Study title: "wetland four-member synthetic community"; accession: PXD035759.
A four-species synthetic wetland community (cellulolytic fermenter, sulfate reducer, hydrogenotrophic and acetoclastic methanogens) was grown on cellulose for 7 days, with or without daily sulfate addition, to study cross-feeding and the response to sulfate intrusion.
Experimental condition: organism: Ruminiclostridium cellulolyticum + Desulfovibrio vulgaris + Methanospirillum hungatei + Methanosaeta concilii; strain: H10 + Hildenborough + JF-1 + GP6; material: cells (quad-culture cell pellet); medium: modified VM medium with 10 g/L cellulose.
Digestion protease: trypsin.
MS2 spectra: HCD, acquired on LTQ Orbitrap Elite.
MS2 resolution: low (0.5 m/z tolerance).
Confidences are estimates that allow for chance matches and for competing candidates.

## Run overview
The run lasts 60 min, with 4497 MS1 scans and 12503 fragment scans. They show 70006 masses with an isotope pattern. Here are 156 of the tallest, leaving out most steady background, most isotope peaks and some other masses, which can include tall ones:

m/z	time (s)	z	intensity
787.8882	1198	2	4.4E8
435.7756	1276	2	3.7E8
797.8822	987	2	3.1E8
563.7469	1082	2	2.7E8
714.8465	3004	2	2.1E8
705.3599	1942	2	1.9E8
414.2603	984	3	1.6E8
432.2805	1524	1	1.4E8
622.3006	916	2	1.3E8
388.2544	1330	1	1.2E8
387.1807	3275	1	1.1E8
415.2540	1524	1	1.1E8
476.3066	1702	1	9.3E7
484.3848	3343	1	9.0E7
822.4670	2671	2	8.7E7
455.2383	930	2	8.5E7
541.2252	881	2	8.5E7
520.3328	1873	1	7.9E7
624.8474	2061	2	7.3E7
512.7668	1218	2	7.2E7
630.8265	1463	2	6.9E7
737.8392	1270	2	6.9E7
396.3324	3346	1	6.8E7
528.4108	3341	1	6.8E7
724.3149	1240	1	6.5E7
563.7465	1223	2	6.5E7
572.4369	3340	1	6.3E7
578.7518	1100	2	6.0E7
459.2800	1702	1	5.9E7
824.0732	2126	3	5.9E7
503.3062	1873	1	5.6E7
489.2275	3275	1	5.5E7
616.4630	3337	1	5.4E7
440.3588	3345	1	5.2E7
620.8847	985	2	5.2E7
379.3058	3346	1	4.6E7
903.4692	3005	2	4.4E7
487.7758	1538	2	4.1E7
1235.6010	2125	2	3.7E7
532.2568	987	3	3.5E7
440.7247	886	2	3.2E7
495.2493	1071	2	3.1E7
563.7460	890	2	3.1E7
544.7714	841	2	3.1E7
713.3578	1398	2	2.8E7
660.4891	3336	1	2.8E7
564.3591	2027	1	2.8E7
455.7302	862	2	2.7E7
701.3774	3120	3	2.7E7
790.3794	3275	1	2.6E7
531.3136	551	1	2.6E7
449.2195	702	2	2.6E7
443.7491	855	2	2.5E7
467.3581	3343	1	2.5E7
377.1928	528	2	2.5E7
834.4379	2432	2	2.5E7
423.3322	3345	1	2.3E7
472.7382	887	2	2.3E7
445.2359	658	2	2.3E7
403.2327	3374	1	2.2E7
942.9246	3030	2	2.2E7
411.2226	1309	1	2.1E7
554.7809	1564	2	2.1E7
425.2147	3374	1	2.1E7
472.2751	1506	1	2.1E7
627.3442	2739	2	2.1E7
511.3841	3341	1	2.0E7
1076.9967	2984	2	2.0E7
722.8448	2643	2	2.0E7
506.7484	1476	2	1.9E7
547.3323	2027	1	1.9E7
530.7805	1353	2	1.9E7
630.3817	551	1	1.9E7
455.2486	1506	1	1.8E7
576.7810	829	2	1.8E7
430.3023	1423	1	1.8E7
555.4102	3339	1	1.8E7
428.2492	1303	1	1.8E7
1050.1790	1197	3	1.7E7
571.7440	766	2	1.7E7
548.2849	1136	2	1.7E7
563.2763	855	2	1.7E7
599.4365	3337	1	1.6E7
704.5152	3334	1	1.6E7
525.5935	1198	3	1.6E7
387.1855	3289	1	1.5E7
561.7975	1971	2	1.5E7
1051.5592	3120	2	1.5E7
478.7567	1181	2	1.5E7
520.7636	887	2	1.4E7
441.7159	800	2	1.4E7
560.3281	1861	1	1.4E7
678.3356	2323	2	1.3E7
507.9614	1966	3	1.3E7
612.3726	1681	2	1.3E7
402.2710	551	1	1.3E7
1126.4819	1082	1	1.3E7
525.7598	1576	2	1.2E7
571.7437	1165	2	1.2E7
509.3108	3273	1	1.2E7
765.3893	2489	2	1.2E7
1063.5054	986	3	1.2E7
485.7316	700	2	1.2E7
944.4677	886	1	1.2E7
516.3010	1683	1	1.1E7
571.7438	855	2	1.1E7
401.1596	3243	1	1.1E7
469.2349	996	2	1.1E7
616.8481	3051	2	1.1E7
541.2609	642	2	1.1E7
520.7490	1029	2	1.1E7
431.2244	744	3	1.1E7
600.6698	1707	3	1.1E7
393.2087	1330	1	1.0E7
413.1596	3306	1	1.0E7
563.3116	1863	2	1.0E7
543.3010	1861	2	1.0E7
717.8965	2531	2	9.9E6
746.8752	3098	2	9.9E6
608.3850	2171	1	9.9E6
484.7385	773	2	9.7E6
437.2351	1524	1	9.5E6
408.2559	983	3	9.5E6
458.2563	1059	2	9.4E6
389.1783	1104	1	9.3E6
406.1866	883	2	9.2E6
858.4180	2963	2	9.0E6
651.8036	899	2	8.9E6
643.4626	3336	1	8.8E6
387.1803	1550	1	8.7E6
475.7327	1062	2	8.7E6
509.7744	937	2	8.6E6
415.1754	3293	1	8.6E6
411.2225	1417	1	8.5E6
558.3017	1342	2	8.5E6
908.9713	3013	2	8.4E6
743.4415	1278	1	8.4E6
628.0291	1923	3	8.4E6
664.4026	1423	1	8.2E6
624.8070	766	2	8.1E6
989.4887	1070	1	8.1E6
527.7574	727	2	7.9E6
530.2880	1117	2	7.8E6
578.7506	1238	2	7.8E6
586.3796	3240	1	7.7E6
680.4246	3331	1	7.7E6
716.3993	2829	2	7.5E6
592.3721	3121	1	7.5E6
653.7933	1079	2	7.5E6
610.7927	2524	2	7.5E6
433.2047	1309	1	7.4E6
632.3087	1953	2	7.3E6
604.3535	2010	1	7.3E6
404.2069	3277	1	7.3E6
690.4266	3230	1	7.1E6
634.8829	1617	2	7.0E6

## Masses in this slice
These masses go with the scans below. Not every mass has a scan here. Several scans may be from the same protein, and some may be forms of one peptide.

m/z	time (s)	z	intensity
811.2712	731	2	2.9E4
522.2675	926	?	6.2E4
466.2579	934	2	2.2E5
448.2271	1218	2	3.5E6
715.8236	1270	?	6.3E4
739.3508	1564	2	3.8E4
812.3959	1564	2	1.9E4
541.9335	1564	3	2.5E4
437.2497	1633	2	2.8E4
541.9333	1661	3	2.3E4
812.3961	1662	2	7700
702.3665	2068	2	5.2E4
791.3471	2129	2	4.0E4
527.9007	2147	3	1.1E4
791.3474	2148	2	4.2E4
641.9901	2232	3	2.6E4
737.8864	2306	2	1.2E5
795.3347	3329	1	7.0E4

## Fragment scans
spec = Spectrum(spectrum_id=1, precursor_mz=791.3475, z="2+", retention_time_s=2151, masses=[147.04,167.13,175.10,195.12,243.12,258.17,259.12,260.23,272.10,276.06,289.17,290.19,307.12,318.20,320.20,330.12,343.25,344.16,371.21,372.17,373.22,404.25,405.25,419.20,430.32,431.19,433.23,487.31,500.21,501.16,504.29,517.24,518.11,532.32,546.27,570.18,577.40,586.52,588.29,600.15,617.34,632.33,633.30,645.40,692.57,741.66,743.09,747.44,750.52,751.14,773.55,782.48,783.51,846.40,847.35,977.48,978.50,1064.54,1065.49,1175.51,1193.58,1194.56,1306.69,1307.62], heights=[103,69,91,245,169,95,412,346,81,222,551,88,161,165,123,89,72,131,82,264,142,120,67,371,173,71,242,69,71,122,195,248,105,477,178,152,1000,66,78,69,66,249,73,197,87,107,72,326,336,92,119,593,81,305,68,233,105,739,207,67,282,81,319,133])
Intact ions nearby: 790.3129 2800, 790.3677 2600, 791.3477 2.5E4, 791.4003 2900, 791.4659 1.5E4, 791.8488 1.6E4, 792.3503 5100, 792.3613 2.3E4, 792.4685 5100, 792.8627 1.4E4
Best hit: QM[+15.9949]LESMVDDIDNR (prob. 0.99)
Identified fragments:
  175.10 y1+
  289.17 y2+
  404.25 y3+
  517.24 y4+
  632.33 y5+
  747.44 y6+
  846.40 y7+
  977.48 y8+
  1064.54 y9+
  1193.58 y10+
  1306.69 y11+
  276.06 b2+
  1065.49 b9+
  272.10 y2-NH3+
  1175.51 y10-H2O+
  258.17 b2-H2O+
  259.12 b2-NH3+
  371.21 b3-H2O+
  372.17 b3-NH3+
  500.21 b4-H2O+
  501.16 b4-NH3+
  588.29 b5-NH3+
  577.40 a5+
  782.48 precursor-H2O++
  518.11 y4+ isotope
  633.30 y5+ isotope
  847.35 y7+ isotope
  978.50 y8+ isotope
  1194.56 y10+ isotope
  1307.62 y11+ isotope

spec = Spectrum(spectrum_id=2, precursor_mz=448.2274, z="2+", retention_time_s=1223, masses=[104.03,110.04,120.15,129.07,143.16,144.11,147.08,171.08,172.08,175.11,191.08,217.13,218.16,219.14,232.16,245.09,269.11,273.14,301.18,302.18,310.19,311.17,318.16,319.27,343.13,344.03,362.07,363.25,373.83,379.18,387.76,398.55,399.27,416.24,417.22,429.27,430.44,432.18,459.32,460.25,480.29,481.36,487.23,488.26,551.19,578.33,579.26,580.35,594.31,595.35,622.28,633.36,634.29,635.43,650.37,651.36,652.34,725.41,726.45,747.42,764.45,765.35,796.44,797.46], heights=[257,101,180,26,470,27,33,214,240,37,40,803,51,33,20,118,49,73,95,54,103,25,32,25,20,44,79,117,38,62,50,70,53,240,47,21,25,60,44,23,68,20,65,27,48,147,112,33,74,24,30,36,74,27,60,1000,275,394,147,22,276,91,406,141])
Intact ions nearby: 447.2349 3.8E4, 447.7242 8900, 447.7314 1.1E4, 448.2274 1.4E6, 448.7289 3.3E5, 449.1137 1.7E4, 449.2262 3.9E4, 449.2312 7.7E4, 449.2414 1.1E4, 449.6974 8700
Best hit: MLGNTFGR (prob. 0.98)
Identified fragments:
  175.11 y1+
  232.16 y2+
  379.18 y3+
  480.29 y4+
  594.31 y5+
  651.36 y6+
  764.45 y7+
  245.09 b2+
  416.24 b4+
  633.36 y6-H2O+
  634.29 y6-NH3+
  747.42 y7-NH3+
  399.27 b4-NH3+
  217.13 a2+
  120.15 Imm-F
  417.22 b4+ isotope
  481.36 y4+ isotope
  595.35 y5+ isotope
  635.43 y6-NH3+ isotope
  652.34 y6+ isotope
  765.35 y7+ isotope

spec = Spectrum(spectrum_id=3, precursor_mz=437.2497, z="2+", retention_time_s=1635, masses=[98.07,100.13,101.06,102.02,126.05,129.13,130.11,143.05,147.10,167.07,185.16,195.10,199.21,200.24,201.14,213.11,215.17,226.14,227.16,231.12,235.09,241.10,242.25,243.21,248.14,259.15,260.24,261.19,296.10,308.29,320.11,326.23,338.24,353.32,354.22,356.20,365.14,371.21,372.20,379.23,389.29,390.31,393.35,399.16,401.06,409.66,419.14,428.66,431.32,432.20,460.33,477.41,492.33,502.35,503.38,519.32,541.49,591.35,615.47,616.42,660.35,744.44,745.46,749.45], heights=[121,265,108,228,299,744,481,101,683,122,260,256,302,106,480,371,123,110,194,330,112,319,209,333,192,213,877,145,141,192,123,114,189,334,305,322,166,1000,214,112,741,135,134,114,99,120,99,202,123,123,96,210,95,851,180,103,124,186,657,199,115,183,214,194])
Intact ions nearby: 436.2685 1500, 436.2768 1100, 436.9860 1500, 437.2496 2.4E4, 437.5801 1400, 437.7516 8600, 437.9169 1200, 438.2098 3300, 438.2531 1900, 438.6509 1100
Best hit: EELIELK (prob. 0.99)
Identified fragments:
  147.10 y1+
  260.24 y2+
  389.29 y3+
  502.35 y4+
  615.47 y5+
  308.29 y5++
  744.44 y6+
  259.15 b2+
  129.13 y1-H2O+
  241.10 b2-H2O+
  102.02 a1+
  231.12 a2+
  390.31 y3+ isotope
  503.38 y4+ isotope
  616.42 y5+ isotope

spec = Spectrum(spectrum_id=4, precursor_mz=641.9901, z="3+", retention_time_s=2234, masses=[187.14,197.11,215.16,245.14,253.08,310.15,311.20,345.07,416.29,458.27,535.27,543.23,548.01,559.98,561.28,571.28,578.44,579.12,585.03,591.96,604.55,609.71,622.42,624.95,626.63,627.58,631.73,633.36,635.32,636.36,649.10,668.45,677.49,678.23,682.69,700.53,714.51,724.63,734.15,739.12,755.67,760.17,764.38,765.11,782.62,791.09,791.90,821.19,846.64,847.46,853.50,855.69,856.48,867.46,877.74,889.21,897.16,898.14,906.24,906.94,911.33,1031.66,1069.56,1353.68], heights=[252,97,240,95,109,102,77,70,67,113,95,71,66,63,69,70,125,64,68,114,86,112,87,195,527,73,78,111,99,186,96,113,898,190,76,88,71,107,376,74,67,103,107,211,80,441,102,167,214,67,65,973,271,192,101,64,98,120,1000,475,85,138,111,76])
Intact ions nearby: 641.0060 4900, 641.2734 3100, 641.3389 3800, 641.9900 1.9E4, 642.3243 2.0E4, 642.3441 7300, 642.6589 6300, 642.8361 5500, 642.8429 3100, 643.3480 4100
Best hit: ITENIGNLSESGRGWYK (prob. 0.99)
Identified fragments:
  310.15 y2+
  853.50 y7+
  1069.56 y9+
  591.96 y10++
  649.10 y11++
  677.49 y12++
  734.15 y13++
  791.09 y14++
  855.69 y15++
  906.24 y16++
  604.55 y16+++
  215.16 b2+
  458.27 b4+
  571.28 b5+
  668.45 y12-H2O++
  846.64 y15-H2O++
  897.16 y16-H2O++
  197.11 b2-H2O+
  187.14 a2+
  714.51 a7+
  535.27 y9++ or y4-H2O+
  636.36 precursor-H2O+++

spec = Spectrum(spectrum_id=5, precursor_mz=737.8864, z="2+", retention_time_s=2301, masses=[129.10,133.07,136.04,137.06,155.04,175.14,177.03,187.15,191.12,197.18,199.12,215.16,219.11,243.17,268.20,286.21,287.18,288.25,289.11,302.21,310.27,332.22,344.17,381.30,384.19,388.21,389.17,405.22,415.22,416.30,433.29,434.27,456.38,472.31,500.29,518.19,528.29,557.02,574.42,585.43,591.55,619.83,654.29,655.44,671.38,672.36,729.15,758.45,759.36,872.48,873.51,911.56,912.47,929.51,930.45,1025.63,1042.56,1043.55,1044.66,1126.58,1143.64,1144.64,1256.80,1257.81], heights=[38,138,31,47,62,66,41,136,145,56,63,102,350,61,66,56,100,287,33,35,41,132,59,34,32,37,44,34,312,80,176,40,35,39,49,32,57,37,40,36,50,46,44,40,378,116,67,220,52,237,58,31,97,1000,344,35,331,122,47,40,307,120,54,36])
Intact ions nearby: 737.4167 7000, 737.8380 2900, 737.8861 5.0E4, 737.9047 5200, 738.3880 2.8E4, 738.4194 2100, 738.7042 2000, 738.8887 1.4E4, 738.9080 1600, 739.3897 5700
Best hit: FALTIGNSPGNDLR (prob. 0.99)
Identified fragments:
  175.14 y1+
  288.25 y2+
  574.42 y5+
  671.38 y6+
  758.45 y7+
  872.48 y8+
  929.51 y9+
  1042.56 y10+
  1143.64 y11+
  1256.80 y12+
  219.11 b2+
  332.22 b3+
  433.29 b4+
  500.29 y4-NH3+
  654.29 y6-NH3+
  911.56 y9-H2O+
  912.47 y9-NH3+
  1025.63 y10-NH3+
  1126.58 y11-NH3+
  415.22 b4-H2O+
  528.29 b5-H2O+
  585.43 b6-H2O+
  191.12 a2+
  405.22 a4+
  416.30 b4-H2O+ isotope
  434.27 b4+ isotope
  672.36 y6+ isotope
  759.36 y7+ isotope
  930.45 y9+ isotope
  1043.55 y10+ isotope
  1144.64 y11+ isotope
  1257.81 y12+ isotope

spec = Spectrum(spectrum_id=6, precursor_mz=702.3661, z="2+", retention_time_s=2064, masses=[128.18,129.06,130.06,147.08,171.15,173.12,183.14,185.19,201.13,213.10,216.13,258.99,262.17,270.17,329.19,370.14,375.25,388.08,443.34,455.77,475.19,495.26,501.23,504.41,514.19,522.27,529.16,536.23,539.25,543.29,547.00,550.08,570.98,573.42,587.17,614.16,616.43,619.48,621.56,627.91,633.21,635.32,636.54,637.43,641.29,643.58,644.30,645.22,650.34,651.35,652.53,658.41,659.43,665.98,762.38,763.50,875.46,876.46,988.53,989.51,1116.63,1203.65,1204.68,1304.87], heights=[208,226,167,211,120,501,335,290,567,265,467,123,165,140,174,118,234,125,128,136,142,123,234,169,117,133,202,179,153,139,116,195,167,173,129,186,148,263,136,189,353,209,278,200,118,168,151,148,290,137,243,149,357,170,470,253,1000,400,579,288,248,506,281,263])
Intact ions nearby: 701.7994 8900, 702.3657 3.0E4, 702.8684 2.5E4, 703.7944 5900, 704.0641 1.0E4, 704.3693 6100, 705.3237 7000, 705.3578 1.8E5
Best hit: VTSQIIQ[+0.9840]EELDK (prob. 0.99)
Identified fragments:
  147.08 y1+
  262.17 y2+
  375.25 y3+
  504.41 y4+
  633.21 y5+
  762.38 y6+
  875.46 y7+
  988.53 y8+
  1116.63 y9+
  1203.65 y10+
  201.13 b2+
  129.06 y1-H2O+
  183.14 b2-H2O+
  270.17 b3-H2O+
  173.12 a2+
  501.23 a5+
  763.50 y6+ isotope
  876.46 y7+ isotope
  989.51 y8+ isotope
  1204.68 y10+ isotope

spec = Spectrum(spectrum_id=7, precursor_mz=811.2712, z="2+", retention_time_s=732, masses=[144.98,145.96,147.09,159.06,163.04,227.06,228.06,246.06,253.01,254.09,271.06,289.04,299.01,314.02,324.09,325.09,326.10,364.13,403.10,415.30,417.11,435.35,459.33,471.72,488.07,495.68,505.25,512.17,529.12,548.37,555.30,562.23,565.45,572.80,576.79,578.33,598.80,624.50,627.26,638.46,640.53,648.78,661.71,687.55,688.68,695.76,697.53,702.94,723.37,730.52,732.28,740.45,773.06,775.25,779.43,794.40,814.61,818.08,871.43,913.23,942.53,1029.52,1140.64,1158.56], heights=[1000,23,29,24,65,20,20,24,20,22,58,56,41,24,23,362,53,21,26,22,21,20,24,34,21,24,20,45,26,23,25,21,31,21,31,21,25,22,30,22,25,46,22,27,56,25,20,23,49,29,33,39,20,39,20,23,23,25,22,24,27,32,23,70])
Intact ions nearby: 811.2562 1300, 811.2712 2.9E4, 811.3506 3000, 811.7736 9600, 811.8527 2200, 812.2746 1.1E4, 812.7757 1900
Best hit: unassigned

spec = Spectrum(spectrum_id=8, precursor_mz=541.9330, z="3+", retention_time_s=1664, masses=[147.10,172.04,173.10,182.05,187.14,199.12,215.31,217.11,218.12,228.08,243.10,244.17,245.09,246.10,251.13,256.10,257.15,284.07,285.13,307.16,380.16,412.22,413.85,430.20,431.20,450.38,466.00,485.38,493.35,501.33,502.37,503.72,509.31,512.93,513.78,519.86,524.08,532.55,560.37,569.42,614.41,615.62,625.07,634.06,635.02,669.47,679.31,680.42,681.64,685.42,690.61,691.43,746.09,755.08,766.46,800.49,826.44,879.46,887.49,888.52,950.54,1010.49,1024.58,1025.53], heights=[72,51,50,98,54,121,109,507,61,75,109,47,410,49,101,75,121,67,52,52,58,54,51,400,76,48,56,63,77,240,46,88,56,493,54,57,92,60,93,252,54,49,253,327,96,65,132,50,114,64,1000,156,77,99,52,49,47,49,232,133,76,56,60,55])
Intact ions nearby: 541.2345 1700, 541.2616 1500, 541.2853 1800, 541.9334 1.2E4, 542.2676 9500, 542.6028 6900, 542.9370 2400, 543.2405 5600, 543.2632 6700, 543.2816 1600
Best hit: DELEIHSDAIAPGEK (prob. 0.99)
Identified fragments:
  147.10 y1+
  430.20 y4+
  501.33 y5+
  251.13 y5++
  614.41 y6+
  685.42 y7+
  800.49 y8+
  887.49 y9+
  1024.58 y10+
  512.93 y10++
  569.42 y11++
  634.06 y12++
  690.61 y13++
  755.08 y14++
  245.09 b2+
  1010.49 b9+
  412.22 y4-H2O+
  560.37 y11-H2O++
  625.07 y12-H2O++
  681.64 y13-H2O++
  217.11 a2+
  503.72 y14+++ or y10-H2O++
  431.20 y4+ isotope
  502.37 y5+ isotope
  888.52 y9+ isotope

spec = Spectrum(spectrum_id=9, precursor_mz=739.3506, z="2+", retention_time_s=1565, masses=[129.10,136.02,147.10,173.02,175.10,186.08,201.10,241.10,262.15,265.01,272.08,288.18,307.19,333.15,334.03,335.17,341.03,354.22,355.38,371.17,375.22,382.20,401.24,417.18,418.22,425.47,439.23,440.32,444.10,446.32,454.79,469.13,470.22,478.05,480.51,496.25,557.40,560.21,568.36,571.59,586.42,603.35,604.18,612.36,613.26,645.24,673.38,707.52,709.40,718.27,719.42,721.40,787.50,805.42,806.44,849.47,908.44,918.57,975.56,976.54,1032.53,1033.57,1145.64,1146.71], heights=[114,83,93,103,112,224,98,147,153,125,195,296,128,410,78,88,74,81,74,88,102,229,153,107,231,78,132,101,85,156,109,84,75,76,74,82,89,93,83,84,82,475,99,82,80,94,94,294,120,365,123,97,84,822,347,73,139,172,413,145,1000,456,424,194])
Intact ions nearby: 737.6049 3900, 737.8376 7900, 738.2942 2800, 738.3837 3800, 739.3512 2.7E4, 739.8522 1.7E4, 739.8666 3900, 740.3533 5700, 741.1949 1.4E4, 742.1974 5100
Best hit: AGGM[+15.9949]LGGISN[+0.9840]GEEIR (prob. 0.98)
Identified fragments:
  175.10 y1+
  288.18 y2+
  417.18 y3+
  603.35 y5+
  718.27 y6+
  805.42 y7+
  918.57 y8+
  975.56 y9+
  1032.53 y10+
  1145.64 y11+
  129.10 b2+
  186.08 b3+
  333.15 b4+
  446.32 b5+
  560.21 b7+
  673.38 b8+
  418.22 a5+
  604.18 y5+ isotope
  719.42 y6+ isotope
  806.44 y7+ isotope
  976.54 y9+ isotope
  1033.57 y10+ isotope
  1146.71 y11+ isotope

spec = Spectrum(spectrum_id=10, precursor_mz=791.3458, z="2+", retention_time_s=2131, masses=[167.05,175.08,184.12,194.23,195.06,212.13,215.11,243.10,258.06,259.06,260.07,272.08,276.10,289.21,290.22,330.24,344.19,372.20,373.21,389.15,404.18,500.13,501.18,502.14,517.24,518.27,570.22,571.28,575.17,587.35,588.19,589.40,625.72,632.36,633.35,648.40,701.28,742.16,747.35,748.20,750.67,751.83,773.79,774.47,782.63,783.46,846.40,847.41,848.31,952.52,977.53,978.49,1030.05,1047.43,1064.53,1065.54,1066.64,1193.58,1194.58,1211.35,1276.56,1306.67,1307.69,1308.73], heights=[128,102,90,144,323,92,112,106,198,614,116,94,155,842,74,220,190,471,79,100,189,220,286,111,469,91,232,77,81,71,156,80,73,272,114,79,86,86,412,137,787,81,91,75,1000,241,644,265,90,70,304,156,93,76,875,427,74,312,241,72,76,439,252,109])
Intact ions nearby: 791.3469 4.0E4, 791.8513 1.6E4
The same precursor as scan 1 and at about the same time. Recurring here: scan 1's y4+, y5+, y6+, y7+, y8+, y9+, y10+ and y11+.
Best hit: QM[+15.9949]LESMVDDIDNR (prob. 0.99)
Identified fragments:
  175.08 y1+
  289.21 y2+
  404.18 y3+
  517.24 y4+
  632.36 y5+
  747.35 y6+
  846.40 y7+
  977.53 y8+
  1064.53 y9+
  1193.58 y10+
  1306.67 y11+
  276.10 b2+
  389.15 b3+
  518.27 b4+
  258.06 b2-H2O+
  259.06 b2-NH3+
  372.20 b3-NH3+
  501.18 b4-NH3+
  587.35 b5-H2O+
  1276.56 b11-NH3+
  782.63 precursor-H2O++
  373.21 b3-NH3+ isotope
  502.14 b4-NH3+ isotope
  633.35 y5+ isotope
  748.20 y6+ isotope
  847.41 y7+ isotope
  978.49 y8+ isotope
  1194.58 y10+ isotope
  1307.69 y11+ isotope

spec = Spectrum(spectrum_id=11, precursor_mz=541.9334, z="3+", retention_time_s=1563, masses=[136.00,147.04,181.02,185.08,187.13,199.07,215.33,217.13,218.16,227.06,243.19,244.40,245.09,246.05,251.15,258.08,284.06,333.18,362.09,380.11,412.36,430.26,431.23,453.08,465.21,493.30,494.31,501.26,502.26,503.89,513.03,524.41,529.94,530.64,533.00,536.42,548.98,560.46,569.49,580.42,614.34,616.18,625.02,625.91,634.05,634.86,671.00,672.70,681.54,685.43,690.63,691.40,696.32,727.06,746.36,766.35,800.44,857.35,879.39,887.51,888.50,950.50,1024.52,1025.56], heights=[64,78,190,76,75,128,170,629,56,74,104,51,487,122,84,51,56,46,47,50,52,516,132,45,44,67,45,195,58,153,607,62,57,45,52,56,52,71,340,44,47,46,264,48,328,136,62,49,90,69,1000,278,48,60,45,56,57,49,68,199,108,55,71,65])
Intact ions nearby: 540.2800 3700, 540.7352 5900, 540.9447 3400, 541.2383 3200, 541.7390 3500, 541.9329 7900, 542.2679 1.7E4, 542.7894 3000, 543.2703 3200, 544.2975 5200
Same precursor as scan 8, but 2 min earlier. Recurring here: that scan's y7+, y8+, y9+, y10+, y10++, y11++, y12++ and y13++.
Best hit: DELEIHSDAIAPGEK (prob. 0.99)
Identified fragments:
  147.04 y1+
  333.18 y3+
  430.26 y4+
  501.26 y5+
  251.15 y5++
  614.34 y6+
  685.43 y7+
  800.44 y8+
  887.51 y9+
  1024.52 y10+
  513.03 y10++
  569.49 y11++
  634.05 y12++
  690.63 y13++
  245.09 b2+
  625.02 y12-H2O++
  681.54 y13-H2O++
  227.06 b2-H2O+
  217.13 a2+
  503.89 y10-H2O++ or y14+++
  431.23 y4+ isotope
  502.26 y5+ isotope
  888.50 y9+ isotope

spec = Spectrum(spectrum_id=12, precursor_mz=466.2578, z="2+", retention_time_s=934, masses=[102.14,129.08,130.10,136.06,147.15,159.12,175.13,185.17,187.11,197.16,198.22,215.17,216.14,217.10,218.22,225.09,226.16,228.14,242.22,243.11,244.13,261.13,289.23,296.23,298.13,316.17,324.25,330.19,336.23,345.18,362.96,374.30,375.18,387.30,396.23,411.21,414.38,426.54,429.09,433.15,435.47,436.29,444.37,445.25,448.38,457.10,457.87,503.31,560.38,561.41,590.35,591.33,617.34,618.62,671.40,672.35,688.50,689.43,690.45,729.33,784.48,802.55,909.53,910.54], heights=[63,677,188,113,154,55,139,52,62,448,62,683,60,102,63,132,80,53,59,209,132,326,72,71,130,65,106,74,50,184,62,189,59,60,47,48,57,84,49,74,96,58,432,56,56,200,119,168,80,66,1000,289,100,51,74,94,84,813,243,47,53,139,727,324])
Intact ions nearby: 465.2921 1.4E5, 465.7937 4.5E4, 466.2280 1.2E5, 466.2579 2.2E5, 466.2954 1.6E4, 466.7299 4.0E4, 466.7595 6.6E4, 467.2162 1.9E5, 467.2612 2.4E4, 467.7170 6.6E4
Best hit: EIVSEINK (prob. 0.99)
Identified fragments:
  147.15 y1+
  261.13 y2+
  374.30 y3+
  503.31 y4+
  590.35 y5+
  689.43 y6+
  345.18 y6++
  802.55 y7+
  243.11 b2+
  129.08 y1-H2O+
  672.35 y6-NH3+
  784.48 y7-H2O+
  225.09 b2-H2O+
  324.25 b3-H2O+
  411.21 b4-H2O+
  102.14 a1+
  215.17 a2+
  457.10 precursor-H2O++
  375.18 y3+ isotope
  591.33 y5+ isotope
  690.45 y6+ isotope

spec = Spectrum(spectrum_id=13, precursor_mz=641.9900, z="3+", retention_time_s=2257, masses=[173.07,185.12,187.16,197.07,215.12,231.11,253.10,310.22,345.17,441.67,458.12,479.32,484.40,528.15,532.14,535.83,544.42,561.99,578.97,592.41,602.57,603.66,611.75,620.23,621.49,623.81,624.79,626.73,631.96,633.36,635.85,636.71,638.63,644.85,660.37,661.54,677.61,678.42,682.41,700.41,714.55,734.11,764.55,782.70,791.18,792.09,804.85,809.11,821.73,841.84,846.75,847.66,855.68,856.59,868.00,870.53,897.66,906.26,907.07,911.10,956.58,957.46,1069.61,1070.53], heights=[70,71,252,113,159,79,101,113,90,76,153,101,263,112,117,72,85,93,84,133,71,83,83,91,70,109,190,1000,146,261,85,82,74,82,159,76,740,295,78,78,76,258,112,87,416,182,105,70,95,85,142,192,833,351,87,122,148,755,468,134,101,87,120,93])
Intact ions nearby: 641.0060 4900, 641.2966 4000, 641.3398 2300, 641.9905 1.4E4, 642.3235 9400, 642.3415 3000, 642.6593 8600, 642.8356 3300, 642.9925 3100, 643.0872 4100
Same precursor as scan 4 and at about the same time. The peaks in common include scan 4's b4+, y2+, y9+, y12++, y13++, y14++, y15++ and y16++.
Best hit: ITENIGNLSESGRGWYK (prob. 0.99)
Identified fragments:
  310.22 y2+
  1069.61 y9+
  677.61 y12++
  734.11 y13++
  791.18 y14++
  855.68 y15++
  906.26 y16++
  215.12 b2+
  458.12 b4+
  479.32 y3-NH3+
  197.07 b2-H2O+
  187.16 a2+
  1070.53 y9+ isotope

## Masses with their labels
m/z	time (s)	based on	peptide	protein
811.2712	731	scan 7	unknown	-
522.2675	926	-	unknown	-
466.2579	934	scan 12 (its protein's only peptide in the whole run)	EIVSEINK	Resolvase domain protein (B8I938) (rests on one peptide)
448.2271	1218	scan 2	MLGNTFGR	aroC
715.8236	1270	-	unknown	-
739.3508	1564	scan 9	AGGM[+15.9949]LGGISN[+0.9840]GEEIR	aroC
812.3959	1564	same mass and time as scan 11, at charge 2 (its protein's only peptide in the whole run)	DELEIHSDAIAPGEK	apt (rests on one peptide)
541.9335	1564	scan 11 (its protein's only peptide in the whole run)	DELEIHSDAIAPGEK	apt (rests on one peptide)
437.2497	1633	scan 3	EELIELK	Transcriptional coactivator p15 (PC4) C-terminal domain-containing protein (B8I7S3)
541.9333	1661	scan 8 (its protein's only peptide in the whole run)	DELEIHSDAIAPGEK	apt (rests on one peptide)
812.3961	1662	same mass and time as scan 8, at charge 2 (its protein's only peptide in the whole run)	DELEIHSDAIAPGEK	apt (rests on one peptide)
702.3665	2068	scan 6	VTSQIIQ[+0.9840]EELDK	aroC
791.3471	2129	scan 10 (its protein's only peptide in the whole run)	QM[+15.9949]LESMVDDIDNR	Uncharacterized protein (B8I7R5) (rests on one peptide)
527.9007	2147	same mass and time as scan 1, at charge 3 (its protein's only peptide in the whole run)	QM[+15.9949]LESMVDDIDNR	Uncharacterized protein (B8I7R5) (rests on one peptide)
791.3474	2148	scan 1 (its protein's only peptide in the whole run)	QM[+15.9949]LESMVDDIDNR	Uncharacterized protein (B8I7R5) (rests on one peptide)
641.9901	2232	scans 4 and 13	ITENIGNLSESGRGWYK	Transcriptional coactivator p15 (PC4) C-terminal domain-containing protein (B8I7S3)
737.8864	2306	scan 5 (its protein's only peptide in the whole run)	FALTIGNSPGNDLR	valS (rests on one peptide)
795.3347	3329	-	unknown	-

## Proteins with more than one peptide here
- Scans 2, 6 and 9: 3 peptides of Chorismate synthase (aroC, B8I5M1). These scans cover residues 1-8, 50-61 and 301-315 of its 392 residues.
- Scans 3, 4 and 13: 2 peptides of Transcriptional coactivator p15 (PC4) C-terminal domain-containing protein (Ccel_0701, B8I7S3). These scans cover residues 8-24 and 59-65 of its 74 residues.